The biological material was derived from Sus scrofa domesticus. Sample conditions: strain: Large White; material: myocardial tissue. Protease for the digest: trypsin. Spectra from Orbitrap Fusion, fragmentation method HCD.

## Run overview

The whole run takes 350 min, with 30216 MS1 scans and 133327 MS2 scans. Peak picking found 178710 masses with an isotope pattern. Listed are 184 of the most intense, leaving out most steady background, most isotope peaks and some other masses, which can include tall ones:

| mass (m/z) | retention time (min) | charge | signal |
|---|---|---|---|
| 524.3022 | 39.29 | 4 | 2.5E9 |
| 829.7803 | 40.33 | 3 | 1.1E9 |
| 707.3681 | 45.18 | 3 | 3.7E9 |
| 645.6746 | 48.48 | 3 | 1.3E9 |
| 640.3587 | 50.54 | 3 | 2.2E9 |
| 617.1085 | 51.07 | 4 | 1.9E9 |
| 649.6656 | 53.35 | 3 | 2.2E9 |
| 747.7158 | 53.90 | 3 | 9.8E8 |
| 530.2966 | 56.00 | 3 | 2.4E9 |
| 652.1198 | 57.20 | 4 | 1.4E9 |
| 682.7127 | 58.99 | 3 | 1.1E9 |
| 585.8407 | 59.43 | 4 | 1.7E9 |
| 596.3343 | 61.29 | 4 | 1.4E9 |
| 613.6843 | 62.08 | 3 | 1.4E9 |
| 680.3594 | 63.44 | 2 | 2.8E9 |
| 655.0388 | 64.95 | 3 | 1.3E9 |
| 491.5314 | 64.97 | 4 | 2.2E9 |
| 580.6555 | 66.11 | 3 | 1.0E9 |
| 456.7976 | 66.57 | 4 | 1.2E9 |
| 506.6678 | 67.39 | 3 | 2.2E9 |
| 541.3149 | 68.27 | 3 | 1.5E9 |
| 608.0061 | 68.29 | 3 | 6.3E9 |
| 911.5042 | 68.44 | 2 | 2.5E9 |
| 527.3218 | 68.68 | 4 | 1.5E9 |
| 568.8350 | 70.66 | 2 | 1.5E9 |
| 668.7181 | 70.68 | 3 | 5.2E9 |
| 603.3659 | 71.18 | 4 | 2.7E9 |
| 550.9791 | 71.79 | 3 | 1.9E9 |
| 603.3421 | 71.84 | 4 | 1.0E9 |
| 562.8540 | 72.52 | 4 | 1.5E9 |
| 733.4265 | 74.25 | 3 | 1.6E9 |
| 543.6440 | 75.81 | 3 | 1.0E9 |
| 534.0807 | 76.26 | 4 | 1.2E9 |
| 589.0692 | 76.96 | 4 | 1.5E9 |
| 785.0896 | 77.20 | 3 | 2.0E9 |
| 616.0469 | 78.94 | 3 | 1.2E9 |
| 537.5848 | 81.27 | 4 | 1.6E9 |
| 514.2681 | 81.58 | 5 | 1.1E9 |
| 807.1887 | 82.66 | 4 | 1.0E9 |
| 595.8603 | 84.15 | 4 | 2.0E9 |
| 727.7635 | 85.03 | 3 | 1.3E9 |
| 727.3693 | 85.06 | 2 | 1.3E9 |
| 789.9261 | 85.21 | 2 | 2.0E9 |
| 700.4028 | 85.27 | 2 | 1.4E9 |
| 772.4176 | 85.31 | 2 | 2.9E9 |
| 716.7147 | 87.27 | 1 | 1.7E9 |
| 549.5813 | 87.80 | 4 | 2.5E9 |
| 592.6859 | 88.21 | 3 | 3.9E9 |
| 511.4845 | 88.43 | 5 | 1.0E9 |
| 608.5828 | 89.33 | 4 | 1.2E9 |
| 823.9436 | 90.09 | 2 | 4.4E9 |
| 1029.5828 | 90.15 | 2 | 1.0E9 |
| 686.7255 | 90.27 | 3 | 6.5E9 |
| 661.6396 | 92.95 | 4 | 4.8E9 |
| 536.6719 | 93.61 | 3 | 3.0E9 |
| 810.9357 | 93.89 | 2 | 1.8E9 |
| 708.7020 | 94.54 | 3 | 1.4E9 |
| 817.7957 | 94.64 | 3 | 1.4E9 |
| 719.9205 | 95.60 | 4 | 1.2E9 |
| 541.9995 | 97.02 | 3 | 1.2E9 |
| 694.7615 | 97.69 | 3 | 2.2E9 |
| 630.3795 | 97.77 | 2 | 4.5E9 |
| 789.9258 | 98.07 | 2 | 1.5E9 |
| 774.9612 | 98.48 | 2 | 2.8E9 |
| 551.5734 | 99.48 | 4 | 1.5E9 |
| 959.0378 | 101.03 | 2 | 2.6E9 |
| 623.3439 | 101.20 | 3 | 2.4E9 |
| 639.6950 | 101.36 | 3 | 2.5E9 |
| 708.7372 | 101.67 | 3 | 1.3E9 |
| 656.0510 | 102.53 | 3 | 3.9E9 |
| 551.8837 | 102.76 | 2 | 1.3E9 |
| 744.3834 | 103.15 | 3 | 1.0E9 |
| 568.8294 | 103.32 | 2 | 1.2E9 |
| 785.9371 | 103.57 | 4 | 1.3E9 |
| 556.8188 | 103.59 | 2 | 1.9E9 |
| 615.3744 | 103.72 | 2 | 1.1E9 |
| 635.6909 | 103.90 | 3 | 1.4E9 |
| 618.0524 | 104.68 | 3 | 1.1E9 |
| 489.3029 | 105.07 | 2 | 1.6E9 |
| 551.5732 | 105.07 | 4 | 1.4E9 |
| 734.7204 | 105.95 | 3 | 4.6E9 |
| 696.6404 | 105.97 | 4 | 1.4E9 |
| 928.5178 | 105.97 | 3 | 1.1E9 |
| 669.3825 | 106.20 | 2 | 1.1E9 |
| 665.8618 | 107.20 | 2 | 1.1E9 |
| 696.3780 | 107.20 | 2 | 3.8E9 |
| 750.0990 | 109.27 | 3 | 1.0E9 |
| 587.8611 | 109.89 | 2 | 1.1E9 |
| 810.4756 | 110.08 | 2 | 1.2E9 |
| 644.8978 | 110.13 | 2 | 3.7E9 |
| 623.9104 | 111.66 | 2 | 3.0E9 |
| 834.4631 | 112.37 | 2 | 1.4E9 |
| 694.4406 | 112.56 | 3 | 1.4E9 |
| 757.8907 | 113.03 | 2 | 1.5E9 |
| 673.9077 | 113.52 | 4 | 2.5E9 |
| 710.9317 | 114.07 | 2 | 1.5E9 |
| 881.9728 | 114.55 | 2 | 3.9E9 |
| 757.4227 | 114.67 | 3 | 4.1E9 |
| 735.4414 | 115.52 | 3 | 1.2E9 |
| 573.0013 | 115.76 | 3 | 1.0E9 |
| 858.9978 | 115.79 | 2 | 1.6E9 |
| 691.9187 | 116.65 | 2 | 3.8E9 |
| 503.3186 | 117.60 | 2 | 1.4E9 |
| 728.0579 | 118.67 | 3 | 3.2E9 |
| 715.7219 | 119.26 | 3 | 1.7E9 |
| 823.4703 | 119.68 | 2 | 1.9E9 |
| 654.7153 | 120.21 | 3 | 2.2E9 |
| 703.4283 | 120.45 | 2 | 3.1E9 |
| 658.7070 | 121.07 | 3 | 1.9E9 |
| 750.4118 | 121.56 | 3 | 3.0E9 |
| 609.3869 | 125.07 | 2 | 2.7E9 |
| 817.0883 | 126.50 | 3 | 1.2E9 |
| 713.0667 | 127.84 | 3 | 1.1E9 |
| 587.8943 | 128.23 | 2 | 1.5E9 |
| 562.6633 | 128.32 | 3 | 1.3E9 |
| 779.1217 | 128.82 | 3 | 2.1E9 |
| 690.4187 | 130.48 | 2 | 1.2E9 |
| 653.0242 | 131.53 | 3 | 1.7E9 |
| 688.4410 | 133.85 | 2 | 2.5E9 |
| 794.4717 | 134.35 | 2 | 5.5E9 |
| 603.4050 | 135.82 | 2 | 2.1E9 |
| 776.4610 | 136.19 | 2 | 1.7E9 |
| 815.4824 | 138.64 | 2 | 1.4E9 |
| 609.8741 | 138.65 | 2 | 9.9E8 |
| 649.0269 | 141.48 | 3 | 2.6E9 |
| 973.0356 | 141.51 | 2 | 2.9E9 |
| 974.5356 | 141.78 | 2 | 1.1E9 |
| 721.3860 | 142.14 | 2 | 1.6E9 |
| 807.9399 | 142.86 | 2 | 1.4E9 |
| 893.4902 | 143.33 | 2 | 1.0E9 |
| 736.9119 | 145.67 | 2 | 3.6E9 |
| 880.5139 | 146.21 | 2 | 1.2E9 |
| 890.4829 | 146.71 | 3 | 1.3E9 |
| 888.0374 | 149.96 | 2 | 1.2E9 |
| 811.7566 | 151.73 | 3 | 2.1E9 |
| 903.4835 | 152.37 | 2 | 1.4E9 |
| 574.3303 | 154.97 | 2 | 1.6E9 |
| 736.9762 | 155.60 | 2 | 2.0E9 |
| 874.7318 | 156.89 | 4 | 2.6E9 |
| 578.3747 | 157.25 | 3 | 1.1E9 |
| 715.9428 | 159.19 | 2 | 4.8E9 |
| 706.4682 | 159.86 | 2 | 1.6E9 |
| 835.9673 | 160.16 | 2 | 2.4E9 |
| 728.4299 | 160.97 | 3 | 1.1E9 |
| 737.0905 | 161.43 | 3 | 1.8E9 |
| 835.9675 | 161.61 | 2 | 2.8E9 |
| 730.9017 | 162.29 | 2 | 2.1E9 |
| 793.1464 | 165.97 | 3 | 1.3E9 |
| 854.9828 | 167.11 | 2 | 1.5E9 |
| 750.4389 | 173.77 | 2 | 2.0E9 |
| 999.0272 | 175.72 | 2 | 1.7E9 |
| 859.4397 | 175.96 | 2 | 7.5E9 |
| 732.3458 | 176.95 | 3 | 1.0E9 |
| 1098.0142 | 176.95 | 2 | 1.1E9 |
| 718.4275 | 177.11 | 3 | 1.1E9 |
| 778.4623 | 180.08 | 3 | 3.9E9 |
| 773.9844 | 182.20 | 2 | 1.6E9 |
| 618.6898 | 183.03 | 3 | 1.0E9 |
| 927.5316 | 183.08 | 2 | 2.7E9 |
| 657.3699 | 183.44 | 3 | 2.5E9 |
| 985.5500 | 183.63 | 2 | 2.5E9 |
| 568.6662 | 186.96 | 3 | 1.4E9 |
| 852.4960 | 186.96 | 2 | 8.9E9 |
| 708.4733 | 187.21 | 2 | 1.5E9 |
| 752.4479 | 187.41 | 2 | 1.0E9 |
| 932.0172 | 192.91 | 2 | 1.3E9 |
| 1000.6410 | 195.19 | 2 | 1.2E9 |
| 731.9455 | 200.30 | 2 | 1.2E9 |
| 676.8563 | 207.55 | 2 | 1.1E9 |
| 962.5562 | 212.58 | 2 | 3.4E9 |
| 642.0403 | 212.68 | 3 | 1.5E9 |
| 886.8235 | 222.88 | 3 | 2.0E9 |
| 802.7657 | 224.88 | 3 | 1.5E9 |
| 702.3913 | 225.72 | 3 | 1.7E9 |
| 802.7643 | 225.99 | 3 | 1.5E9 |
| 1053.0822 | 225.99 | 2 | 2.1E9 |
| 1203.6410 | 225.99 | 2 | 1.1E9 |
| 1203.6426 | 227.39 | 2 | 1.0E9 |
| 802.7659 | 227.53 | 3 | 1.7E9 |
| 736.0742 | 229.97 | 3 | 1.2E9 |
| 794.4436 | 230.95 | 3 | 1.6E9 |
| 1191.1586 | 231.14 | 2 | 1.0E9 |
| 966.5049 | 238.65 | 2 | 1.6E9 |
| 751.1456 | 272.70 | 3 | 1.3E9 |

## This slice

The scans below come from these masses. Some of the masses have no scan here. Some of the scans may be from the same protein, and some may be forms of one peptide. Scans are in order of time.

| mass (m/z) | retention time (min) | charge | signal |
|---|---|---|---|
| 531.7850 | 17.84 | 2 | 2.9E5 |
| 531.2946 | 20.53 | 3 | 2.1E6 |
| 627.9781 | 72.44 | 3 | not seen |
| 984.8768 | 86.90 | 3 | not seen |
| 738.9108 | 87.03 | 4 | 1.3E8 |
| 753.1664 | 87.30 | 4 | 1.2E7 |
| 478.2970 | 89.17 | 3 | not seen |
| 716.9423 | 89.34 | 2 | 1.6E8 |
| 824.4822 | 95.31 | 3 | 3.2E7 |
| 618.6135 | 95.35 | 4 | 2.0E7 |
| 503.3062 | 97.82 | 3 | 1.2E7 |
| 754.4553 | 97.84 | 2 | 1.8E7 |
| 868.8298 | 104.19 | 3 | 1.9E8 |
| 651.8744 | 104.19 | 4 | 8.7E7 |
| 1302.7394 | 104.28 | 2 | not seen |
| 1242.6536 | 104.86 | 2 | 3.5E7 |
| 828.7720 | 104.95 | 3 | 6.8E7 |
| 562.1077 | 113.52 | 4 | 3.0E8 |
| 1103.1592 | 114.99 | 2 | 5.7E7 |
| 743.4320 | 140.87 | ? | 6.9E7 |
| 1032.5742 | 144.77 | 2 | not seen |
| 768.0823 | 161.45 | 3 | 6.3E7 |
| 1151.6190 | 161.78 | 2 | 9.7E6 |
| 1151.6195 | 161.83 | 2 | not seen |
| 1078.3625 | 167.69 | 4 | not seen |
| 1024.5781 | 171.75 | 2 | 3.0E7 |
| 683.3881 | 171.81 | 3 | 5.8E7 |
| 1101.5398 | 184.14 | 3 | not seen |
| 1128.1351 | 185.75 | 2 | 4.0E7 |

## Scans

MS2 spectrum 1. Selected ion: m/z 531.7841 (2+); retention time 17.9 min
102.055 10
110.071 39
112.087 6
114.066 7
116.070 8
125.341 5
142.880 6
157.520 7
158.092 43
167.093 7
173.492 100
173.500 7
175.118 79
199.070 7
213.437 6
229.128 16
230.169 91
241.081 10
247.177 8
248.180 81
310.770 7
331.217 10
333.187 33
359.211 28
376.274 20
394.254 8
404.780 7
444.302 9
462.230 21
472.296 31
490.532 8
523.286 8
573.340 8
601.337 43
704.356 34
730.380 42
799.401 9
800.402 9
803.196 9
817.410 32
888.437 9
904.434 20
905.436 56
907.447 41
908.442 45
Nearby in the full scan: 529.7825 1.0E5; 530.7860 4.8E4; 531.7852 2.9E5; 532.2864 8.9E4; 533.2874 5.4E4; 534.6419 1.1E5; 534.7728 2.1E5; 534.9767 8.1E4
Candidate sequences:
1. [TMT6plex]-EIEESAR, 98%
Protein: Titin (A0A8D1CN76)
Peak labels:
- 102.055: imm(E)
- 112.087: imm(R-NH3)
- 158.092: y1-NH3+
- 175.118: y1+
- 229.128: y2-NH3+
- 230.169: whole tag
- 331.217: a1+
- 333.187: y3+
- 359.211: b1+
- 444.302: a2+
- 462.230: y4+
- 472.296: b2+
- 573.340: a3+
- 601.337: b3+
- 704.356: y6+
- 730.380: b4+
- 799.401: b5-H2O+
- 800.402: b5-H2O+ M+1
- 817.410: b5+

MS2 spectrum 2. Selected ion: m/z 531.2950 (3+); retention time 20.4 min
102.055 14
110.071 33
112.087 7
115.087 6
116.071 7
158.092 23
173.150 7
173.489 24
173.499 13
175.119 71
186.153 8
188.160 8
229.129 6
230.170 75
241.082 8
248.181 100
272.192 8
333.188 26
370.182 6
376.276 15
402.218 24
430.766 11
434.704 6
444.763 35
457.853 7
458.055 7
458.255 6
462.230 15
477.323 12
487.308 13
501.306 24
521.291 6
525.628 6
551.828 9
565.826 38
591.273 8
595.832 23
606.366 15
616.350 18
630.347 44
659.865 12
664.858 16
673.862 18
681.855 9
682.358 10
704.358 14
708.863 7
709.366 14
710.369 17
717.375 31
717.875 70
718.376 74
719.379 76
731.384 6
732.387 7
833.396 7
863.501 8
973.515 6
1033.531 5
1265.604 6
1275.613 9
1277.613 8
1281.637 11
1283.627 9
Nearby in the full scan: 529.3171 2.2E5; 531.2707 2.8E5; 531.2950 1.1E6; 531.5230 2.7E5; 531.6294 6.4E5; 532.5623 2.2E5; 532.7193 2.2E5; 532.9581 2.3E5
Against scan 1, this peptide measures about 529.31 Da heavier. The peaks in common include scan 1's y1+, y3+, y4+ and y6+.
Candidate sequences:
1. [TMT6plex]-GDK[TMT6plex]EIEESAR, 99%
Protein: Titin (A0A8D1CN76)
Peak labels:
- 102.055: imm(E)
- 112.087: imm(R-NH3)
- 158.092: y1-NH3+
- 175.119: y1+
- 229.129: y2-NH3+
- 230.170: whole tag
- 333.188: y3+
- 402.218: b2+
- 444.763: b4++
- 462.230: y4+
- 501.306: b5++
- 565.826: b6++
- 591.273: y5+
- 595.832: y8++
- 630.347: b7++
- 664.858: b8-H2O++
- 673.862: b8++
- 704.358: y6+
- 833.396: y7+

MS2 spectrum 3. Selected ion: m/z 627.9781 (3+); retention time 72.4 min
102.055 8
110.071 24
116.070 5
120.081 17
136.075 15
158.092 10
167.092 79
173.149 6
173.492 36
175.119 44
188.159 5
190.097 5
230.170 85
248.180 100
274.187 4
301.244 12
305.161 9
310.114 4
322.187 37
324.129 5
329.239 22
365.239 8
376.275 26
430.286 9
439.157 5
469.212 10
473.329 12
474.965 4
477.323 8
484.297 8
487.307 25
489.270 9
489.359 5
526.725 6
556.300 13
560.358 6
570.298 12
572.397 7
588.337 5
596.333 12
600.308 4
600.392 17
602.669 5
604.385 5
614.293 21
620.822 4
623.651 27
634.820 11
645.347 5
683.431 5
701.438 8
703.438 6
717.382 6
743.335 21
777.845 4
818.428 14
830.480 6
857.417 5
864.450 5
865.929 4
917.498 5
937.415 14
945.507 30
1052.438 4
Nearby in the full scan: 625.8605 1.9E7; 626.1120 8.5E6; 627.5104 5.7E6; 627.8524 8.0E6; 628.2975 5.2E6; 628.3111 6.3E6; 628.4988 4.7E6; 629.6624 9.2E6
Candidate sequences:
1. [TMT6plex]-VTGLTEDH[Carbamidomethyl]EYEFR, 90%
Protein: Titin (A0A8D1CN76)
Peak labels:
- 102.055: imm(E)
- 110.071: imm(H)
- 120.081: imm(F)
- 136.075: imm(Y)
- 158.092: y1-NH3+
- 175.119: y1+
- 230.170: whole tag
- 301.244: a1+
- 305.161: y2-NH3+
- 310.114: int(DH[Carbamidomethyl])
- 322.187: y2+
- 324.129: int(H[Carbamidomethyl]E)
- 329.239: b1+
- 430.286: b2+
- 439.157: int(EDH[Carbamidomethyl])
- 469.212: y6++
- 487.307: b3+
- 526.725: y7++
- 570.298: b8++
- 572.397: a4+
- 600.392: b4+
- 614.293: y4+
- 634.820: b9++
- 683.431: b5-H2O+
- 701.438: b5+
- 743.335: y5+
- 830.480: b6+
- 937.415: y6+
- 945.507: b7+
- 1052.438: y7+

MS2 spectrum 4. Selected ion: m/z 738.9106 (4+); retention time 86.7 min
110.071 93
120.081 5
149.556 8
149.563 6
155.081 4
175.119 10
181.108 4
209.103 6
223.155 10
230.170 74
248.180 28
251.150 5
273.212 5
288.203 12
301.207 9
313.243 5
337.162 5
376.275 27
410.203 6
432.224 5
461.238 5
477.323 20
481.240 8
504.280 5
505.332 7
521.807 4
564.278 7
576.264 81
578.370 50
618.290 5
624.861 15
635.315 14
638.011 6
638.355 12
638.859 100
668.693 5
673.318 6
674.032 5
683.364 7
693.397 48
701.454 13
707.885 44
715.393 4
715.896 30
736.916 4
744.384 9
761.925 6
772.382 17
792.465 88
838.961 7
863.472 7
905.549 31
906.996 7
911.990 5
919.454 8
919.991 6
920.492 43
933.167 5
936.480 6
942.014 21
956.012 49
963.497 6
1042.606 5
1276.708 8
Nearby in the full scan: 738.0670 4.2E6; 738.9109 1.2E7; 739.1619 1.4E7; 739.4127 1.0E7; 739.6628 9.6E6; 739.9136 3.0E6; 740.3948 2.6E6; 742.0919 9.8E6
Candidate sequences:
1. [TMT6plex]-AC[Carbamidomethyl]DPVFK[TMT6plex]PGPPTNAHIVDTTK[TMT6plex], 99%
Protein: Titin (A0A8D1CN76)
Peak labels:
- 110.071: imm(H)
- 120.081: imm(F)
- 155.081: int(PG)
- 181.108: int(AH-CO)
- 209.103: int(AH)
- 223.155: int(HI-CO)
- 230.170: whole tag
- 251.150: int(HI)
- 273.212: a1+
- 301.207: b1+
- 376.275: y1+
- 410.203: int(PPTN)
- 461.238: b2+
- 477.323: y2+
- 481.240: int(PPTNA)
- 505.332: int(FK[TMT6plex])
- 521.807: y7++
- 564.278: int(PGPPTN)
- 576.264: b3+
- 578.370: y3+
- 638.859: b7++
- 673.318: b4+
- 683.364: b15+++
- 693.397: y4+
- 701.454: int(PVFK[TMT6plex])
- 715.896: b9++
- 761.925: y12++
- 772.382: b5+
- 792.465: y5+
- 838.961: y14++
- 863.472: b12++
- 905.549: y6+
- 919.454: b6+
- 920.492: b13++
- 956.012: b14++
- 1042.606: y7+
- 1276.708: b7+

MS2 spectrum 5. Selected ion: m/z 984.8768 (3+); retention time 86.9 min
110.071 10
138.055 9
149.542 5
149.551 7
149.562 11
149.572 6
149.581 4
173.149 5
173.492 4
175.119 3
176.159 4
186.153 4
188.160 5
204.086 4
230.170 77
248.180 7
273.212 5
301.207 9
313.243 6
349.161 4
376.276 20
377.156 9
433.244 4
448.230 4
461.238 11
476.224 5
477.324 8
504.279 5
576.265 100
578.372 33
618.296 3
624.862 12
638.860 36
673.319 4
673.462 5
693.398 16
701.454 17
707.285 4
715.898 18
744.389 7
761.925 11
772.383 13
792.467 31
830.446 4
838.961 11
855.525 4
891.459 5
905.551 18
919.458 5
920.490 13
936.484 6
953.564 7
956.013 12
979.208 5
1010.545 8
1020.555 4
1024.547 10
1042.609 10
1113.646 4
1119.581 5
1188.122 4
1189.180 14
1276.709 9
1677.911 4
Same neutral mass as scan 4, in a different charge state and at about the same time. Shared peaks include that scan's y2+, y3+, y4+, y5+, y6+, y7+, y12++ and y14++.
Candidate sequences:
1. [TMT6plex]-AC[Carbamidomethyl]DPVFK[TMT6plex]PGPPTNAHIVDTTK[TMT6plex], 99%
Protein: Titin (A0A8D1CN76)
Peak labels:
- 110.071: imm(H)
- 230.170: whole tag
- 273.212: a1+
- 301.207: b1+
- 376.276: y1+
- 433.244: a2+
- 461.238: b2+
- 477.324: y2+
- 576.265: b3+
- 578.372: y3+
- 618.296: int(PPTNAH)
- 638.860: b7++
- 673.319: b4+
- 693.398: y4+
- 701.454: int(PVFK[TMT6plex])
- 715.898: b9++
- 744.389: a5+
- 761.925: y12++
- 772.383: b5+
- 792.467: y5+
- 830.446: y14-NH3++
- 838.961: y14++
- 855.525: int(PVFK[TMT6plex]PG)
- 891.459: a6+
- 905.551: y6+
- 919.458: b6+
- 920.490: b13++
- 956.013: b14++
- 979.208: parent-NH3+++
- 1024.547: b15++
- 1042.609: y7+
- 1113.646: y8+
- 1188.122: b18++
- 1189.180: y18++
- 1276.709: b7+

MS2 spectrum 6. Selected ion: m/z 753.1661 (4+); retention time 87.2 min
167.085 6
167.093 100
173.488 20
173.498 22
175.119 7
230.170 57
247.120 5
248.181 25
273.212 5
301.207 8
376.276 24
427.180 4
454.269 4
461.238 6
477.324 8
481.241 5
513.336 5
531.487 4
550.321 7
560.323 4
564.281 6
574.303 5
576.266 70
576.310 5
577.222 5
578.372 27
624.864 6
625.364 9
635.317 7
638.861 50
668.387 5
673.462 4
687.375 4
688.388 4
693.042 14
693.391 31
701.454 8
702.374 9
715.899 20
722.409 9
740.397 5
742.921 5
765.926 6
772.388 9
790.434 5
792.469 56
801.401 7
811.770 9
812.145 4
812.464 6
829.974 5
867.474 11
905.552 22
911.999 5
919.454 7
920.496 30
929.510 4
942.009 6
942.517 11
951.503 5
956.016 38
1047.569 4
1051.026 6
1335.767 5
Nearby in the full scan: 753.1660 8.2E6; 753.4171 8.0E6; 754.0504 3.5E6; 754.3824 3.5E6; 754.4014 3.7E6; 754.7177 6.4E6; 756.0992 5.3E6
Relative to scan 4, the neutral mass is about 57.02 Da heavier. Recurring here: that scan's b9++, b13++, b14++, y1+, y2+, y3+, y5+ and y6+. Moved by the same mass, divided by the ion's charge: that scan's b15+++ to 702.374, y7++ to 550.321, y12++ to 790.434, y14++ to 867.474.
Candidate sequences:
1. [TMT6plex]-AC[Carbamidomethyl]DPVFK[TMT6plex]PGPPTNAH[Carbamidomethyl]IVDTTK[TMT6plex], 90%
Protein: Titin (A0A8D1CN76)
Peak labels:
- 230.170: whole tag
- 273.212: a1+
- 301.207: b1+
- 376.276: y1+
- 461.238: b2+
- 477.324: y2+
- 481.241: int(PPTNA)
- 550.321: y7++
- 564.281: int(PGPPTN)
- 576.266: b3+
- 578.372: y3+
- 638.861: b7++
- 701.454: int(PVFK[TMT6plex])
- 702.374: b15+++
- 715.899: b9++
- 772.388: b5+
- 790.434: y12++
- 792.469: y5+
- 867.474: y14++
- 905.552: y6+
- 919.454: b6+
- 920.496: b13++
- 956.016: b14++

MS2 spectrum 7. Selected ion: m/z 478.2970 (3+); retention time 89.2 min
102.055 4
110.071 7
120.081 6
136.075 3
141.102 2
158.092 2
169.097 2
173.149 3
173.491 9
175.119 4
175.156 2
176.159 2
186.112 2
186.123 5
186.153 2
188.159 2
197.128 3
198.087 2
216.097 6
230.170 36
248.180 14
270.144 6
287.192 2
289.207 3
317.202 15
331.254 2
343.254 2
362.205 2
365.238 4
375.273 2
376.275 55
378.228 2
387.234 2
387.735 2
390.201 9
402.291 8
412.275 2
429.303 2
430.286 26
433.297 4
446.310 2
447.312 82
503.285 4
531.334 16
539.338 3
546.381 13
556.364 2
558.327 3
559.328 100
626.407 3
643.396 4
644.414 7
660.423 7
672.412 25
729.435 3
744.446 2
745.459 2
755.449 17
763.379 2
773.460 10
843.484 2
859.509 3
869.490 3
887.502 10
Candidate sequences:
1. [TMT6plex]-SLEITNVAK[TMT6plex], 99%
Protein: Titin (A0A8D1CN76)
Peak labels:
- 102.055: imm(E)
- 198.087: int(TN-H2O)
- 216.097: int(TN)
- 230.170: whole tag
- 289.207: a1+
- 317.202: b1+
- 376.275: y1+
- 402.291: a2+
- 412.275: b2-H2O+
- 429.303: y2-H2O+
- 430.286: b2+
- 447.312: y2+
- 531.334: a3+
- 546.381: y3+
- 559.328: b3+
- 643.396: y4-NH3+
- 644.414: a4+
- 660.423: y4+
- 672.412: b4+
- 744.446: y5-NH3+
- 755.449: b5-H2O+
- 773.460: b5+
- 859.509: a6+
- 869.490: b6-H2O+
- 887.502: b6+

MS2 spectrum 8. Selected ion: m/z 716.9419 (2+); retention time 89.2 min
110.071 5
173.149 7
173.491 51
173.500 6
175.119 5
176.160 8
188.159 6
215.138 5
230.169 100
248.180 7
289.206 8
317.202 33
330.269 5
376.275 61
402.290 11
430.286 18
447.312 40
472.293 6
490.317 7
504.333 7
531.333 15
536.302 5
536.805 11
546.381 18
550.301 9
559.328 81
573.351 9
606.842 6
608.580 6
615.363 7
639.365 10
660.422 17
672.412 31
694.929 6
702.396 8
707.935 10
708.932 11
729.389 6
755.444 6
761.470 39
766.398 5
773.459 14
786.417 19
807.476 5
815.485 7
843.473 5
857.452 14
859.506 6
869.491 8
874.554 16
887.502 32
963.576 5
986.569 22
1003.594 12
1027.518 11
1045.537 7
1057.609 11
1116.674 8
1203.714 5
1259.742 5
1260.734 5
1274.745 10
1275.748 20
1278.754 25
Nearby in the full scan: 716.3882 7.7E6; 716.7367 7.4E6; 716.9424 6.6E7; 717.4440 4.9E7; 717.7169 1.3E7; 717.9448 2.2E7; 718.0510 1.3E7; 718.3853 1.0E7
Same neutral mass as scan 7, at another charge and at about the same time. Recurring here: scan 7's b3+, b4+, b5+, b6+, y1+, y2+, y3+ and y4+.
Candidate sequences:
1. [TMT6plex]-SLEITNVAK[TMT6plex], 99%
Protein: Titin (A0A8D1CN76)
Peak labels:
- 215.138: int(IT)
- 230.169: whole tag
- 289.206: a1+
- 317.202: b1+
- 376.275: y1+
- 402.290: a2+
- 430.286: b2+
- 447.312: y2+
- 531.333: a3+
- 546.381: y3+
- 559.328: b3+
- 660.422: y4+
- 672.412: b4+
- 707.935: parent-H2O++
- 755.444: b5-H2O+
- 761.470: y5+
- 773.459: b5+
- 859.506: a6+
- 869.491: b6-H2O+
- 874.554: y6+
- 887.502: b6+
- 986.569: b7+
- 1003.594: y7+
- 1057.609: b8+
- 1116.674: y8+
Likely interfering peptide: [TMT6plex]-LEEAGGATSVQIEM[Oxidation]NK[TMT6plex] (3+, m/z 717.72): b2+ 472.293, y2+ 490.317, y4+ 766.398, b6+ 786.417, b7+ 857.452, b9+ 1045.537

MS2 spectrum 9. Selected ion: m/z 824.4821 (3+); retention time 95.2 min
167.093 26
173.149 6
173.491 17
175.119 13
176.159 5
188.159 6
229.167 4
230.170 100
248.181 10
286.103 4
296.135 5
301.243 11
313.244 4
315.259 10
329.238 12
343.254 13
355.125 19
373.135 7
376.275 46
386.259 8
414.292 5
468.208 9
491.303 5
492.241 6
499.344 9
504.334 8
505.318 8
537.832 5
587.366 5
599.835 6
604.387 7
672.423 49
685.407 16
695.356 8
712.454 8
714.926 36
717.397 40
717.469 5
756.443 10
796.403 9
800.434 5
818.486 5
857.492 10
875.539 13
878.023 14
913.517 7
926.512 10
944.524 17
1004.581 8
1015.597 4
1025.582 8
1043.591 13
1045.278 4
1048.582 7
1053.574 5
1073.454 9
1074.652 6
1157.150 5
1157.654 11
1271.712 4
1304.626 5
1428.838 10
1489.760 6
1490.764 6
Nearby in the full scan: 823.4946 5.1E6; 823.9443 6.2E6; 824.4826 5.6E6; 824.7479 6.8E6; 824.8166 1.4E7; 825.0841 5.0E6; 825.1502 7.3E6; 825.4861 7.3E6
Candidate sequences:
1. [TMT6plex]-VGLGEATSVPGTVK[TMT6plex]PEDK[TMT6plex], 99%
Protein: Titin (A0A8D1CN76)
Peak labels:
- 230.170: whole tag
- 301.243: a1+
- 329.238: b1+
- 376.275: y1+
- 386.259: b2+
- 491.303: y2+
- 499.344: b3+
- 537.832: y5++
- 587.366: y6++
- 685.407: b5+
- 712.454: int(PGTVK[TMT6plex])
- 714.926: y9++
- 717.397: y4+
- 756.443: b6+
- 857.492: b7+
- 878.023: b14++
- 926.512: b8-H2O+
- 944.524: b8+
- 1015.597: a9+
- 1025.582: b9-H2O+
- 1043.591: b9+
- 1048.582: b17++
- 1074.652: y5+
- 1428.838: y9+
Likely interfering peptide: [TMT6plex]-LAEQELIETSER (2+, m/z 823.94): y1+ 175.119, b2+ 414.292, y4+ 492.241, b5+ 800.434, b6+ 913.517, y11+ 1304.626

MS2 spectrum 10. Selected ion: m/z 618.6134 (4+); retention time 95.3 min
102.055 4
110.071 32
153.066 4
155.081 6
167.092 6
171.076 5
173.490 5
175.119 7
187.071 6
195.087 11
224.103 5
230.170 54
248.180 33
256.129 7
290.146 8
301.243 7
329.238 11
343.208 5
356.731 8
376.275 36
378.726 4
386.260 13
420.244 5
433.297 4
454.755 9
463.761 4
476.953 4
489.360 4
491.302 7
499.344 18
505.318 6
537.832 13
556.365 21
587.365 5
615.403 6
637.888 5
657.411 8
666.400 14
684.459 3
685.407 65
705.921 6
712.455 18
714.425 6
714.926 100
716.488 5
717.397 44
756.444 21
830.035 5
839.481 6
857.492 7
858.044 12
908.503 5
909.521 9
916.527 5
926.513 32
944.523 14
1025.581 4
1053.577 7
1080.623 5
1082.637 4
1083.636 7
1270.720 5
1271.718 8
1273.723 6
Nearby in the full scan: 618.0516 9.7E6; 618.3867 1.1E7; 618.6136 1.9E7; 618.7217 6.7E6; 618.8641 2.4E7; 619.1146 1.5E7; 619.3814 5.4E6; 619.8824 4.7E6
The same neutral mass as scan 9, at another charge and at about the same time. Shared peaks include that scan's b7+, b8+, y1+, y2+, y4+, y5++, y6++ and y9++.
Candidate sequences:
1. [TMT6plex]-VGLGEATSVPGTVK[TMT6plex]PEDK[TMT6plex], 99%
Protein: Titin (A0A8D1CN76)
Peak labels:
- 102.055: imm(E)
- 155.081: int(PG)
- 187.071: int(GE)
- 230.170: whole tag
- 256.129: int(PGT)
- 301.243: a1+
- 329.238: b1+
- 376.275: y1+
- 386.260: b2+
- 476.953: y9+++
- 491.302: y2+
- 499.344: b3+
- 537.832: y5++
- 556.365: b4+
- 587.365: y6++
- 615.403: int(GTVK[TMT6plex])
- 637.888: y7++
- 657.411: a5+
- 666.400: y8++
- 685.407: b5+
- 705.921: y9-H2O++
- 712.455: int(PGTVK[TMT6plex])
- 714.926: y9++
- 717.397: y4+
- 756.444: b6+
- 839.481: b7-H2O+
- 857.492: b7+
- 916.527: a8+
- 926.513: b8-H2O+
- 944.523: b8+
- 1025.581: b9-H2O+

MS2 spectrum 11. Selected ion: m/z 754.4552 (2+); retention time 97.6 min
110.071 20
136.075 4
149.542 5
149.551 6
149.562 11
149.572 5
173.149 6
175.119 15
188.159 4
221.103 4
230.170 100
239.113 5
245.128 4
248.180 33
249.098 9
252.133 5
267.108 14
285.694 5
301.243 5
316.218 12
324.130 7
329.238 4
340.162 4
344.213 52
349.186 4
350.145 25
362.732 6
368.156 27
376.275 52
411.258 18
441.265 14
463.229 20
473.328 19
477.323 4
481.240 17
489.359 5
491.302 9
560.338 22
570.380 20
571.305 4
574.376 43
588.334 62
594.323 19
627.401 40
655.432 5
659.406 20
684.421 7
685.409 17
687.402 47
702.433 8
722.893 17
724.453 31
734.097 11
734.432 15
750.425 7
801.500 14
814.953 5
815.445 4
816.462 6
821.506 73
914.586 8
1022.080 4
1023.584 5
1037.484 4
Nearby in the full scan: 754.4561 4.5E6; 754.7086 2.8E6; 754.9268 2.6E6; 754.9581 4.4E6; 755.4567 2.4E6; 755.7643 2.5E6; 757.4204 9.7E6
Candidate sequences:
1. [TMT6plex]-NPFVPPGPPK[TMT6plex], 99%
Protein: Titin (A0A8D1CN76)
Peak labels:
- 230.170: whole tag
- 245.128: int(PF)
- 252.133: int(PPG)
- 316.218: a1+
- 344.213: b1+
- 349.186: int(PPGP)
- 362.732: y5++
- 376.275: y1+
- 411.258: y6++
- 441.265: b2+
- 473.328: y2+
- 560.338: a3+
- 570.380: y3+
- 571.305: b3-NH3+
- 588.334: b3+
- 627.401: y4+
- 659.406: a4+
- 687.402: b4+
- 724.453: y5+
- 821.506: y6+

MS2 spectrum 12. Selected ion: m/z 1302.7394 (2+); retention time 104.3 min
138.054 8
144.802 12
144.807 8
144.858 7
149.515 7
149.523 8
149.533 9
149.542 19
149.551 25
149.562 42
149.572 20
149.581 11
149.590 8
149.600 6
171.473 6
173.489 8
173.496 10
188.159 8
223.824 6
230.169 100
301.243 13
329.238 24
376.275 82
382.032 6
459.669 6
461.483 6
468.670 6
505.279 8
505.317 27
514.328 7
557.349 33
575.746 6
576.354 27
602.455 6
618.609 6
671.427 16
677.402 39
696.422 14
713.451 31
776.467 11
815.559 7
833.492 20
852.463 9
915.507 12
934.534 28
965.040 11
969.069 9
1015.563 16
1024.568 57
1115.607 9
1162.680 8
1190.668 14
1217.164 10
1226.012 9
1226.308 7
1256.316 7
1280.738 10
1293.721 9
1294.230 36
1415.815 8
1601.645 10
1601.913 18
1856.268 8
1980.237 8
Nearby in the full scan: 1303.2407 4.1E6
Candidate sequences:
1. [TMT6plex]-VLDRPGPPEGPVQVTGVTAEK[TMT6plex], 99%
Protein: Titin (A0A8D1CN76)
Peak labels:
- 230.169: whole tag
- 301.243: a1+
- 329.238: b1+
- 376.275: y1+
- 505.317: y2+
- 557.349: b3+
- 576.354: y3+
- 677.402: y4+
- 696.422: b4-NH3+
- 713.451: b4+
- 776.467: y5+
- 833.492: y6+
- 934.534: y7+
- 1015.563: y18-H2O++
- 1024.568: y18++
- 1162.680: a9+
- 1190.668: b9+
- 1294.230: parent-NH3++

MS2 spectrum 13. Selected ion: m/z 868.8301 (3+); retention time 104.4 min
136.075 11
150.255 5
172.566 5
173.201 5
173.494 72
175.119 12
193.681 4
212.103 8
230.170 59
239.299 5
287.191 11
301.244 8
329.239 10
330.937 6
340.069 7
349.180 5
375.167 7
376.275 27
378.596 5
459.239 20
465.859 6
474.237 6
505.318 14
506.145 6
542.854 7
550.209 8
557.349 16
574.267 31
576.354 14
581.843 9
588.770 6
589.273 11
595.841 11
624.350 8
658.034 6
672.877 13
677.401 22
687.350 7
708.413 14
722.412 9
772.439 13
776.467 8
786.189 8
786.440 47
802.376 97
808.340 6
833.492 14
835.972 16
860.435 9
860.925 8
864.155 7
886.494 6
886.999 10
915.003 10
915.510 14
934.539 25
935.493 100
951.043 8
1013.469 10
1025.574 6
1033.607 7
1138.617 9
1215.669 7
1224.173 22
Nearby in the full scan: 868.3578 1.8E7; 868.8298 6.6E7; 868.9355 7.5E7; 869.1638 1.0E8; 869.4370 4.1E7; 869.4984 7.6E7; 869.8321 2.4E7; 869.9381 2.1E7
Same neutral mass as scan 12, at another charge and at about the same time. Recurring here: that scan's b3+, y1+, y2+, y3+, y4+, y5+, y6+ and y7+.
Candidate sequences:
1. [TMT6plex]-VLDRPGPPEGPVQVTGVTAEK[TMT6plex], 99%
Protein: Titin (A0A8D1CN76)
Peak labels:
- 230.170: whole tag
- 301.244: a1+
- 329.239: b1+
- 376.275: y1+
- 505.318: y2+
- 557.349: b3+
- 576.354: y3+
- 595.841: b9++
- 624.350: b10++
- 672.877: b11++
- 677.401: y4+
- 722.412: b12++
- 776.467: y5+
- 786.440: b13++
- 833.492: y6+
- 835.972: b14++
- 886.494: b15++
- 886.999: b15++ M+1
- 915.003: b16++
- 915.510: b16++ M+1
- 934.539: y7+
- 1033.607: y8+
- 1138.617: y20++
Likely interfering peptide: [TMT6plex]-GGDDLDPNYVLSSR (2+, m/z 868.94): y1+ 175.119, y3+ 349.180, b3+ 459.239, b4+ 574.267, b5+ 687.350, b6+ 802.376, y8+ 935.493, b8+ 1013.469

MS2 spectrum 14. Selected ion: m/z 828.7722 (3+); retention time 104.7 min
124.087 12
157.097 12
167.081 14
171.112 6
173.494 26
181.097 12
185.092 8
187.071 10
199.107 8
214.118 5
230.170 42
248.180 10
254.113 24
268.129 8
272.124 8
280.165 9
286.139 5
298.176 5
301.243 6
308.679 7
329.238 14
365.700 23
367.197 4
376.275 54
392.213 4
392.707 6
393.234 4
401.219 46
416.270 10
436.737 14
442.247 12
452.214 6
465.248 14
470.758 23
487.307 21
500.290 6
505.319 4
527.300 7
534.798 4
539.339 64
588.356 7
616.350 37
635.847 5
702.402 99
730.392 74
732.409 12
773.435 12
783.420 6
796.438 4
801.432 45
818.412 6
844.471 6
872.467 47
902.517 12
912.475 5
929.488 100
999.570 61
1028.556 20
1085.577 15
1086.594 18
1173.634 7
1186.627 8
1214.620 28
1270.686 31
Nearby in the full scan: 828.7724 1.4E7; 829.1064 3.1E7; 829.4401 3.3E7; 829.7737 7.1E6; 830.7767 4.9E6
Candidate sequences:
1. [TMT6plex]-VSAENAAGVGEPSSPTVYYK[TMT6plex], 99%
Protein: Titin (A0A8D1CN76)
Peak labels:
- 157.097: int(GV)
- 167.081: int(PS-H2O)
- 171.112: int(PT-CO)
- 181.097: int(PT-H2O)
- 185.092: int(PS)
- 187.071: int(GE)
- 199.107: int(PT)
- 214.118: int(GVG)
- 230.170: whole tag
- 254.113: int(PSS-H2O)
- 268.129: int(VGE-H2O)
- 272.124: int(PSS)
- 280.165: int(PTV-H2O)
- 286.139: int(VGE)
- 298.176: int(PTV)
- 301.243: a1+
- 329.238: b1+
- 376.275: y1+
- 416.270: b2+
- 487.307: b3+
- 500.290: y6++
- 534.798: y7-H2O++
- 539.339: y2+
- 588.356: a4+
- 616.350: b4+
- 635.847: y9++
- 702.402: y3+
- 730.392: b5+
- 773.435: a6+
- 783.420: b6-H2O+
- 801.432: b6+
- 844.471: a7+
- 872.467: b7+
- 902.517: y5+
- 929.488: b8+
- 999.570: y6+
- 1028.556: b9+
- 1085.577: b10+
- 1086.594: y7+
- 1173.634: y8+
- 1186.627: a11+
- 1214.620: b11+
- 1270.686: y9+

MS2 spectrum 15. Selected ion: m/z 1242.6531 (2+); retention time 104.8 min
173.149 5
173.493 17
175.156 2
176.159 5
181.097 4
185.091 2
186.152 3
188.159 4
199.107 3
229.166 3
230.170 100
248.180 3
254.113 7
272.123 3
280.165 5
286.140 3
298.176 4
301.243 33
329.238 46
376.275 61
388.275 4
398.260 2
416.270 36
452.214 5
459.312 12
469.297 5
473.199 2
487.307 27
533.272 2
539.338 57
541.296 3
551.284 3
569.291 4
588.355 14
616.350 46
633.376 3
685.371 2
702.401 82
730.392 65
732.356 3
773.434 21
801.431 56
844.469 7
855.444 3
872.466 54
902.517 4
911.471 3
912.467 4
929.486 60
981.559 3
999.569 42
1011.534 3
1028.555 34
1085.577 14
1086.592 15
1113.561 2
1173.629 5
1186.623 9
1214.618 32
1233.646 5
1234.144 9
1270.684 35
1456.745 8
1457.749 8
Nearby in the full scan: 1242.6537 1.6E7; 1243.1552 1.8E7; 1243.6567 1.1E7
Same neutral mass as scan 14, in a different charge state and at about the same time. The peaks in common include that scan's y1+, y2+, y3+, y5+, y6+, y7+, y8+ and y9+.
Candidate sequences:
1. [TMT6plex]-VSAENAAGVGEPSSPTVYYK[TMT6plex], 99%
Protein: Titin (A0A8D1CN76)
Peak labels:
- 181.097: int(PT-H2O)
- 185.091: int(PS)
- 199.107: int(PT)
- 230.170: whole tag
- 254.113: int(PSS-H2O)
- 272.123: int(PSS)
- 280.165: int(PTV-H2O)
- 286.140: int(VGE)
- 298.176: int(PTV)
- 301.243: a1+
- 329.238: b1+
- 376.275: y1+
- 388.275: a2+
- 398.260: b2-H2O+
- 416.270: b2+
- 459.312: a3+
- 469.297: b3-H2O+
- 487.307: b3+
- 539.338: y2+
- 569.291: int(PSSPTV)
- 588.355: a4+
- 616.350: b4+
- 685.371: y3-NH3+
- 702.401: y3+
- 730.392: b5+
- 773.434: a6+
- 801.431: b6+
- 844.469: a7+
- 855.444: b7-NH3+
- 872.466: b7+
- 902.517: y5+
- 911.471: b8-H2O+
- 912.467: b8-NH3+
- 929.486: b8+
- 981.559: y6-H2O+
- 999.569: y6+
- 1011.534: b9-NH3+
- 1028.555: b9+
- 1085.577: b10+
- 1086.592: y7+
- 1173.629: y8+
- 1186.623: a11+
- 1214.618: b11+
- 1233.646: parent-H2O++
- 1234.144: parent-NH3++
- 1270.684: y9+
- 1456.745: y11+
- 1457.749: y11+ M+1

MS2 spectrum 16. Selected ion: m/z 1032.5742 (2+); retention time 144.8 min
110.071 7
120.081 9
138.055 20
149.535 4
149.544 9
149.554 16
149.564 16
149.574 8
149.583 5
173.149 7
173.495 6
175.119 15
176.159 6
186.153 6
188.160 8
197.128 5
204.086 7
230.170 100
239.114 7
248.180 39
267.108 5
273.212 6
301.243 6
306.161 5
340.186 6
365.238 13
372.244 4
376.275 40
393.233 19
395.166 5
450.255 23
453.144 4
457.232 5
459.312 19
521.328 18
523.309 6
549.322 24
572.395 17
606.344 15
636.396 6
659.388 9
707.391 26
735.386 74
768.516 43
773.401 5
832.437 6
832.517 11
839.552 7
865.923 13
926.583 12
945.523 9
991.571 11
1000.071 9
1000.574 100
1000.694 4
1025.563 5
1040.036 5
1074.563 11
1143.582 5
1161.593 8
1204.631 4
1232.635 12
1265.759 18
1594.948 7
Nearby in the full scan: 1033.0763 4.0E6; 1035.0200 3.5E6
Candidate sequences:
1. [TMT6plex]-YGVGEPLESAPVLM[Oxidation]K[TMT6plex], 99%
Protein: Titin (A0A8D1CN76)
Peak labels:
- 230.170: whole tag
- 340.186: int(EPL)
- 365.238: a1+
- 376.275: y1+
- 393.233: b1+
- 450.255: b2+
- 459.312: y2-CH4SO+
- 521.328: a3+
- 523.309: y2+
- 549.322: b3+
- 572.395: y3-CH4SO+
- 606.344: b4+
- 636.396: y3+
- 707.391: a5+
- 735.386: b5+
- 768.516: y5-CH4SO+
- 832.437: b6+
- 832.517: y5+
- 839.552: y6-CH4SO+
- 926.583: y7-CH4SO+
- 945.523: b7+
- 1000.574: parent-CH4SO++
- 1074.563: b8+
- 1143.582: b9-H2O+
- 1161.593: b9+
- 1204.631: a10+
- 1232.635: b10+
- 1265.759: y10-CH4SO+

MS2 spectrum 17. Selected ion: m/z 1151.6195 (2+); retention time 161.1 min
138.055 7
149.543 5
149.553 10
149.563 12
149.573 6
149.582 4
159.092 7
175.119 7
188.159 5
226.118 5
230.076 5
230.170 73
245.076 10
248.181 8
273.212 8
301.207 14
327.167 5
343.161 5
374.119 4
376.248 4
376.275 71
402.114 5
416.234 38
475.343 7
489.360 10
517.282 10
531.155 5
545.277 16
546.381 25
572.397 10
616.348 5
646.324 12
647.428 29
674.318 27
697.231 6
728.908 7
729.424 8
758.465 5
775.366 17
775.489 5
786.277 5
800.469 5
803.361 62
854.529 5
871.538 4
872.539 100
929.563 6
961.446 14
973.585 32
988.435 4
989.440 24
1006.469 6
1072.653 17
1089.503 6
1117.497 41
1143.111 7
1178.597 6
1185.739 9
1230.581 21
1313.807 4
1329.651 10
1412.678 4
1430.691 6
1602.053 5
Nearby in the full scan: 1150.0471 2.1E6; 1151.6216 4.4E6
Candidate sequences:
1. [TMT6plex]-ADEEEWQIVTPQTGLK[TMT6plex], 99%
Protein: Titin (A0A8D1CN76)
Peak labels:
- 159.092: imm(W)
- 226.118: int(PQ)
- 230.170: whole tag
- 245.076: int(DE)
- 273.212: a1+
- 301.207: b1+
- 327.167: int(TPQ)
- 374.119: int(DEE)
- 376.275: y1+
- 416.234: b2+
- 489.360: y2+
- 517.282: a3+
- 545.277: b3+
- 546.381: y3+
- 646.324: a4+
- 647.428: y4+
- 674.318: b4+
- 758.465: y5-NH3+
- 775.366: a5+
- 775.489: y5+
- 803.361: b5+
- 854.529: y6-H2O+
- 872.539: y6+
- 961.446: a6+
- 973.585: y7+
- 989.440: b6+
- 1072.653: y8+
- 1089.503: a7+
- 1117.497: b7+
- 1143.111: parent-NH3++
- 1185.739: y9+
- 1230.581: b8+
- 1313.807: y10+
- 1329.651: b9+
- 1412.678: b10-H2O+
- 1430.691: b10+

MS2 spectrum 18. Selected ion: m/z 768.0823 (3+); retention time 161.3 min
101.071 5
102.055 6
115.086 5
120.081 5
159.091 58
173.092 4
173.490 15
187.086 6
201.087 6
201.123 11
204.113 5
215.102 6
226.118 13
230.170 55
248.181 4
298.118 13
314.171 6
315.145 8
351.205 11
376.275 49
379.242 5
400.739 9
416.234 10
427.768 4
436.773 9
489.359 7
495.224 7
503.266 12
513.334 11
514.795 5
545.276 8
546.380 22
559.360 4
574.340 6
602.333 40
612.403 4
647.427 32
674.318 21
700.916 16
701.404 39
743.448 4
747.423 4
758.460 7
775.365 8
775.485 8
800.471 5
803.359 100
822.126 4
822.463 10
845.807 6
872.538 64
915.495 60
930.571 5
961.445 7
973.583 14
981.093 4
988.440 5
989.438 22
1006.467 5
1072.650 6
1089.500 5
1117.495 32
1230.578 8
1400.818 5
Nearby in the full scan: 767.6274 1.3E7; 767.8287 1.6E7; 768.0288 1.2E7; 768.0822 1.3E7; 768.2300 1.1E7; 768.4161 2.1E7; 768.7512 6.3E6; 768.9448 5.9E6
Same neutral mass as scan 17, in a different charge state and at about the same time. Recurring here: that scan's y1+, y2+, y3+, y4+, y5+, y6+, y7+ and y8+.
Candidate sequences:
1. [TMT6plex]-ADEEEWQIVTPQTGLK[TMT6plex], 99%
Protein: Titin (A0A8D1CN76)
Peak labels:
- 101.071: imm(Q)
- 102.055: imm(E)
- 159.091: imm(W)
- 201.123: int(VT)
- 226.118: int(PQ)
- 230.170: whole tag
- 315.145: int(WQ)
- 376.275: y1+
- 379.242: y5-H2O++
- 416.234: b2+
- 427.768: y6-H2O++
- 436.773: y6++
- 489.359: y2+
- 545.276: b3+
- 546.380: y3+
- 647.427: y4+
- 674.318: b4+
- 758.460: y5-NH3+
- 775.365: a5+
- 775.485: y5+
- 803.359: b5+
- 872.538: y6+
- 961.445: a6+
- 973.583: y7+
- 989.438: b6+
- 1072.650: y8+
- 1089.500: a7+
- 1117.495: b7+
- 1230.578: b8+

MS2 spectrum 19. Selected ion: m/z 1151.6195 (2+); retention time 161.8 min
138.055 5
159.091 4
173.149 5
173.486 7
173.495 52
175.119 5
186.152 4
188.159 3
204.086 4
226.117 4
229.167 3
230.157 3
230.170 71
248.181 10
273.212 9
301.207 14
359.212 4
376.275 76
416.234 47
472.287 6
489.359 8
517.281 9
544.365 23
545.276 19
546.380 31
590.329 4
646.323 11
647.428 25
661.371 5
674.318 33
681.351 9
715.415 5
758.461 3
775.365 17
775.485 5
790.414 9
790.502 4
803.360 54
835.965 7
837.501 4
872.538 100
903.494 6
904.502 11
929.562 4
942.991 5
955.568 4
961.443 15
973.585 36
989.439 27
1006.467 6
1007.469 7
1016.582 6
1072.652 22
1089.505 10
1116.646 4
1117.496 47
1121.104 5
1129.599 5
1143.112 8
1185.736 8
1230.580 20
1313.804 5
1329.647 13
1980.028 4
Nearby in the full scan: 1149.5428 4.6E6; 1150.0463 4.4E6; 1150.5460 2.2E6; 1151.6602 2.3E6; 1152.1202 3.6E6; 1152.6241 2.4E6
Same precursor as scan 17. The peaks in common include scan 17's y3+, y4+, y5+, y6+, y7+, y8+, y9+ and y10+.
Candidate sequences:
1. [TMT6plex]-ADEEEWQIVTPQTGLK[TMT6plex], 99%
Protein: Titin (A0A8D1CN76)
Peak labels:
- 159.091: imm(W)
- 226.117: int(PQ)
- 230.170: whole tag
- 273.212: a1+
- 301.207: b1+
- 376.275: y1+
- 416.234: b2+
- 489.359: y2+
- 517.281: a3+
- 545.276: b3+
- 546.380: y3+
- 646.323: a4+
- 647.428: y4+
- 674.318: b4+
- 758.461: y5-NH3+
- 775.365: a5+
- 775.485: y5+
- 803.360: b5+
- 872.538: y6+
- 955.568: y7-H2O+
- 961.443: a6+
- 973.585: y7+
- 989.439: b6+
- 1072.652: y8+
- 1089.505: a7+
- 1117.496: b7+
- 1143.112: parent-NH3++
- 1185.736: y9+
- 1230.580: b8+
- 1313.804: y10+
- 1329.647: b9+
Likely interfering peptide: [TMT6plex]-ATSTAELLVQGEEVVPAK[TMT6plex] (2+, m/z 1150.66): y3+ 544.365, b5+ 661.371, b6+ 790.414, b7+ 903.494, b8+ 1016.582

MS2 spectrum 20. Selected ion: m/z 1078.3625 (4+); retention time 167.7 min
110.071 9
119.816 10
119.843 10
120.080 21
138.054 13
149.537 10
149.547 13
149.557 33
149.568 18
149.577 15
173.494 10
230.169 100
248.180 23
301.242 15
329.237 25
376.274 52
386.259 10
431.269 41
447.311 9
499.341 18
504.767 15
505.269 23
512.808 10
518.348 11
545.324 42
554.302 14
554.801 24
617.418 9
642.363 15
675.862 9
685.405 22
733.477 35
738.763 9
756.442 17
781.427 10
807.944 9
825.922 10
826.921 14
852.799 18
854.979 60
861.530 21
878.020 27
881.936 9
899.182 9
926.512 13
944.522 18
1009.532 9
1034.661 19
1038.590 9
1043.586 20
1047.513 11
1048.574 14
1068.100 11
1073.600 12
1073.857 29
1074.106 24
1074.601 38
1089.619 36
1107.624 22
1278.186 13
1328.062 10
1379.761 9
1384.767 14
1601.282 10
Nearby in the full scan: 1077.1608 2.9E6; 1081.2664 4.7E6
Candidate sequences:
1. [TMT6plex]-VGLGEATSVPGTVK[TMT6plex]PEDK[TMT6plex]LEAPELDLDSELRK[TMT6plex] picked at isotope +1, 90%
Protein: Titin (A0A8D1CN76)
Peak labels:
- 230.169: whole tag
- 301.242: a1+
- 329.237: b1+
- 376.274: y1+
- 386.259: b2+
- 431.269: y5++
- 499.341: b3+
- 545.324: y7++
- 685.405: b5+
- 738.763: y15+++
- 756.442: b6+
- 807.944: y12++
- 861.530: y5+
- 878.020: b14++
- 899.182: b20+++
- 926.512: b8-H2O+
- 944.522: b8+
- 1043.586: b9+
- 1048.574: b17++
- 1073.600: parent-H2O++++
- 1073.857: parent-NH3++++
- 1074.106: parent-NH3++++ M+1
- 1089.619: y23+++
- 1278.186: y18++
- 1379.761: b13-H2O+

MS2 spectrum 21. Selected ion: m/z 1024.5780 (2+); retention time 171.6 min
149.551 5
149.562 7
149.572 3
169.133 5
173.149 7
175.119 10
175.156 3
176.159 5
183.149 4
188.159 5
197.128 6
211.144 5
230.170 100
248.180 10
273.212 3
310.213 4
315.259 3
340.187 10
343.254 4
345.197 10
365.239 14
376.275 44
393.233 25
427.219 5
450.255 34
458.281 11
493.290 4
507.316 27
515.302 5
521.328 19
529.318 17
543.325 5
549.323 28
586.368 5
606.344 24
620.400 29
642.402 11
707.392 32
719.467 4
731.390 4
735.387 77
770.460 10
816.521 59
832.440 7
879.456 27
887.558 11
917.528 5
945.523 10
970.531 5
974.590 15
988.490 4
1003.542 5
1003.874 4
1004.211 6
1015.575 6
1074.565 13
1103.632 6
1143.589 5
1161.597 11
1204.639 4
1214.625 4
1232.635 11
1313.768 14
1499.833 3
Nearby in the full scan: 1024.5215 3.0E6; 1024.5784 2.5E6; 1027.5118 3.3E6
Relative to scan 16, the neutral mass is about 15.99 Da lighter. Shared peaks include that scan's b4+, b5+, b6+, b7+, b8+, b9+, b10+ and y1+. Shifted by that mass: scan 16's y2+ to 507.316, y3+ to 620.400, y5+ to 816.521.
Candidate sequences:
1. [TMT6plex]-YGVGEPLESAPVLMK[TMT6plex], 99%
Protein: Titin (A0A8D1CN76)
Peak labels:
- 169.133: int(PV-CO)
- 183.149: int(PL-CO)
- 197.128: int(PV)
- 211.144: int(PL)
- 230.170: whole tag
- 310.213: int(PVL)
- 340.187: int(EPL)
- 365.239: a1+
- 376.275: y1+
- 393.233: b1+
- 427.219: int(PLES)
- 450.255: b2+
- 507.316: y2+
- 521.328: a3+
- 549.323: b3+
- 606.344: b4+
- 620.400: y3+
- 707.392: a5+
- 719.467: y4+
- 735.387: b5+
- 816.521: y5+
- 832.440: b6+
- 887.558: y6+
- 917.528: a7+
- 945.523: b7+
- 974.590: y7+
- 1015.575: parent-H2O++
- 1074.565: b8+
- 1103.632: y8+
- 1143.589: b9-H2O+
- 1161.597: b9+
- 1204.639: a10+
- 1214.625: b10-H2O+
- 1232.635: b10+
- 1313.768: y10+
- 1499.833: y12+

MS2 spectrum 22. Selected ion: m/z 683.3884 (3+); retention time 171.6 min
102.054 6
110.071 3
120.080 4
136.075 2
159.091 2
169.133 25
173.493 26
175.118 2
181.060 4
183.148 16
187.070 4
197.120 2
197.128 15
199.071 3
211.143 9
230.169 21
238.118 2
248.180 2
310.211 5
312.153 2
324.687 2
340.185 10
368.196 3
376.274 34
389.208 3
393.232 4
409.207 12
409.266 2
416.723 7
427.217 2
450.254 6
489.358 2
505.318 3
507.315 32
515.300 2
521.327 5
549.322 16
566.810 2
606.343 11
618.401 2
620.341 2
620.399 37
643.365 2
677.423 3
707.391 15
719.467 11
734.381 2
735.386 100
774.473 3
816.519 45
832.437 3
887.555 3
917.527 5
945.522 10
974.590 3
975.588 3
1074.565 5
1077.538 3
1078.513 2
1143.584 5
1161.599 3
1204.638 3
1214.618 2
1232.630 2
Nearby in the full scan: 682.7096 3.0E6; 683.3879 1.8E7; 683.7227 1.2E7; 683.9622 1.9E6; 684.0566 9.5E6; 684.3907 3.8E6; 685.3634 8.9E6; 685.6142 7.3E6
Same neutral mass as scan 21, at another charge and at about the same time. Shared peaks include scan 21's b10+, y1+, y2+, y3+, y4+, y5+, y6+ and y7+.
Candidate sequences:
1. [TMT6plex]-YGVGEPLESAPVLMK[TMT6plex], 99%
Protein: Titin (A0A8D1CN76)
Peak labels:
- 102.054: imm(E)
- 136.075: imm(Y)
- 169.133: int(PV-CO)
- 183.148: int(PL-CO)
- 187.070: int(GE)
- 197.128: int(PV)
- 211.143: int(PL)
- 230.169: whole tag
- 310.211: int(PVL)
- 340.185: int(EPL)
- 376.274: y1+
- 393.232: b1+
- 427.217: int(PLES)
- 450.254: b2+
- 507.315: y2+
- 521.327: a3+
- 549.322: b3+
- 606.343: b4+
- 620.399: y3+
- 707.391: a5+
- 719.467: y4+
- 735.386: b5+
- 816.519: y5+
- 832.437: b6+
- 887.555: y6+
- 917.527: a7+
- 945.522: b7+
- 974.590: y7+
- 975.588: y7+ M+1
- 1074.565: b8+
- 1143.584: b9-H2O+
- 1161.599: b9+
- 1204.638: a10+
- 1214.618: b10-H2O+
- 1232.630: b10+

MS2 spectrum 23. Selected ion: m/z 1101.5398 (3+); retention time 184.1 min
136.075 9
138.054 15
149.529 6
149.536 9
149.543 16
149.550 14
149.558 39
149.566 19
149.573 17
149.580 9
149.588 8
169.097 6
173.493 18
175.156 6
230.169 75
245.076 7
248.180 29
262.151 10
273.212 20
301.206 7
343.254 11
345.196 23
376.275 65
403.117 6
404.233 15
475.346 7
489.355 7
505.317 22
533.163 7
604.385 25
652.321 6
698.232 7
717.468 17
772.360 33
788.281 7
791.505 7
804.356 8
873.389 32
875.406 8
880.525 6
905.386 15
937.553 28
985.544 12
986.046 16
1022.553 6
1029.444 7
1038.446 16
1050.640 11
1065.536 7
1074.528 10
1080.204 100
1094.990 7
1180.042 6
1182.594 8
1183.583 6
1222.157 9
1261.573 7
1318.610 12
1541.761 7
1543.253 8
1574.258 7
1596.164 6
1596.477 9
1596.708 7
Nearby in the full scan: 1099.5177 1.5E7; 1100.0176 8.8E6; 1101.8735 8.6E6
Candidate sequences:
1. [TMT6plex]-DSM[Oxidation]TVC[Carbamidomethyl]WNRPDSDGGSEIIGYIVEK[TMT6plex], 90%
Protein: Titin (A0A8D1CN76)
Peak labels:
- 136.075: imm(Y)
- 230.169: whole tag
- 345.196: b1+
- 376.275: y1+
- 404.233: a2+
- 505.317: y2+
- 604.385: y3+
- 717.468: y4+
- 804.356: b11++
- 875.406: b6-CH4SO+
- 880.525: y5+
- 905.386: b13++
- 937.553: y6+
- 1050.640: y7+
- 1080.204: parent-CH4SO+++
- 1182.594: y19++

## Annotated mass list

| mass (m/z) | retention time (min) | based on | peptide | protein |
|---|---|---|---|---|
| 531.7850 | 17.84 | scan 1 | [TMT6plex]-EIEESAR | Titin (A0A8D1CN76) |
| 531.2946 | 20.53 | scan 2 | [TMT6plex]-GDK[TMT6plex]EIEESAR | Titin (A0A8D1CN76) |
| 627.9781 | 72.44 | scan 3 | [TMT6plex]-VTGLTEDH[Carbamidomethyl]EYEFR | Titin (A0A8D1CN76) |
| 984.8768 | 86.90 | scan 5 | [TMT6plex]-AC[Carbamidomethyl]DPVFK[TMT6plex]PGPPTNAHIVDTTK[TMT6plex] | Titin (A0A8D1CN76) |
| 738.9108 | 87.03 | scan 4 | [TMT6plex]-AC[Carbamidomethyl]DPVFK[TMT6plex]PGPPTNAHIVDTTK[TMT6plex] | Titin (A0A8D1CN76) |
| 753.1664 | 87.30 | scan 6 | [TMT6plex]-AC[Carbamidomethyl]DPVFK[TMT6plex]PGPPTNAH[Carbamidomethyl]IVDTTK[TMT6plex] | Titin (A0A8D1CN76) |
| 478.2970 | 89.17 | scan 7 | [TMT6plex]-SLEITNVAK[TMT6plex] | Titin (A0A8D1CN76) |
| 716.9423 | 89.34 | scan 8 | [TMT6plex]-SLEITNVAK[TMT6plex] | Titin (A0A8D1CN76) |
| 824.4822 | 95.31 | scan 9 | [TMT6plex]-VGLGEATSVPGTVK[TMT6plex]PEDK[TMT6plex] | Titin (A0A8D1CN76) |
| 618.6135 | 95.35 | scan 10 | [TMT6plex]-VGLGEATSVPGTVK[TMT6plex]PEDK[TMT6plex] | Titin (A0A8D1CN76) |
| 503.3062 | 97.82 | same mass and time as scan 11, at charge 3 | [TMT6plex]-NPFVPPGPPK[TMT6plex] | Titin (A0A8D1CN76) |
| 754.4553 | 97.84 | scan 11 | [TMT6plex]-NPFVPPGPPK[TMT6plex] | Titin (A0A8D1CN76) |
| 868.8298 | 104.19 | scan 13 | [TMT6plex]-VLDRPGPPEGPVQVTGVTAEK[TMT6plex] | Titin (A0A8D1CN76) |
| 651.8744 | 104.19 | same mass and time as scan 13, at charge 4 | [TMT6plex]-VLDRPGPPEGPVQVTGVTAEK[TMT6plex] | Titin (A0A8D1CN76) |
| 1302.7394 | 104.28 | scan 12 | [TMT6plex]-VLDRPGPPEGPVQVTGVTAEK[TMT6plex] | Titin (A0A8D1CN76) |
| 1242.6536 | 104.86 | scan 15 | [TMT6plex]-VSAENAAGVGEPSSPTVYYK[TMT6plex] | Titin (A0A8D1CN76) |
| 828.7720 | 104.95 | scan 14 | [TMT6plex]-VSAENAAGVGEPSSPTVYYK[TMT6plex] | Titin (A0A8D1CN76) |
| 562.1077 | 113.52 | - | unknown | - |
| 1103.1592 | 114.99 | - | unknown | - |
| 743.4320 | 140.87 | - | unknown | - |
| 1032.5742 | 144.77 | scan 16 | [TMT6plex]-YGVGEPLESAPVLM[Oxidation]K[TMT6plex] | Titin (A0A8D1CN76) |
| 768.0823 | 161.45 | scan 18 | [TMT6plex]-ADEEEWQIVTPQTGLK[TMT6plex] | Titin (A0A8D1CN76) |
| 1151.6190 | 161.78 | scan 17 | [TMT6plex]-ADEEEWQIVTPQTGLK[TMT6plex] | Titin (A0A8D1CN76) |
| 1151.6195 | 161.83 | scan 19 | [TMT6plex]-ADEEEWQIVTPQTGLK[TMT6plex] | Titin (A0A8D1CN76) |
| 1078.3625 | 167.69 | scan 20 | [TMT6plex]-VGLGEATSVPGTVK[TMT6plex]PEDK[TMT6plex]LEAPELDLDSELRK[TMT6plex] picked at isotope +1 | Titin (A0A8D1CN76) |
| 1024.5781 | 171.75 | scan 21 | [TMT6plex]-YGVGEPLESAPVLMK[TMT6plex] | Titin (A0A8D1CN76) |
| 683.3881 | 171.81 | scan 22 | [TMT6plex]-YGVGEPLESAPVLMK[TMT6plex] | Titin (A0A8D1CN76) |
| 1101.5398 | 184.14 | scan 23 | [TMT6plex]-DSM[Oxidation]TVC[Carbamidomethyl]WNRPDSDGGSEIIGYIVEK[TMT6plex] | Titin (A0A8D1CN76) |
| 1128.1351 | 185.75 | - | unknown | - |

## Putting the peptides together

- Scans 1, 2, 3, 4, 5, 6, 7, 8, 9, 10, 11, 12, 13, 14, 15, 16, 17, 18, 19, 20, 21, 22 and 23: 13 peptides of Titin (A0A8D1CN76). These scans cover residues 17259-17268, 17312-17332, 17396-17454, 17477-17530, 17558-17573 and 17598-17629 of its 27023 residues.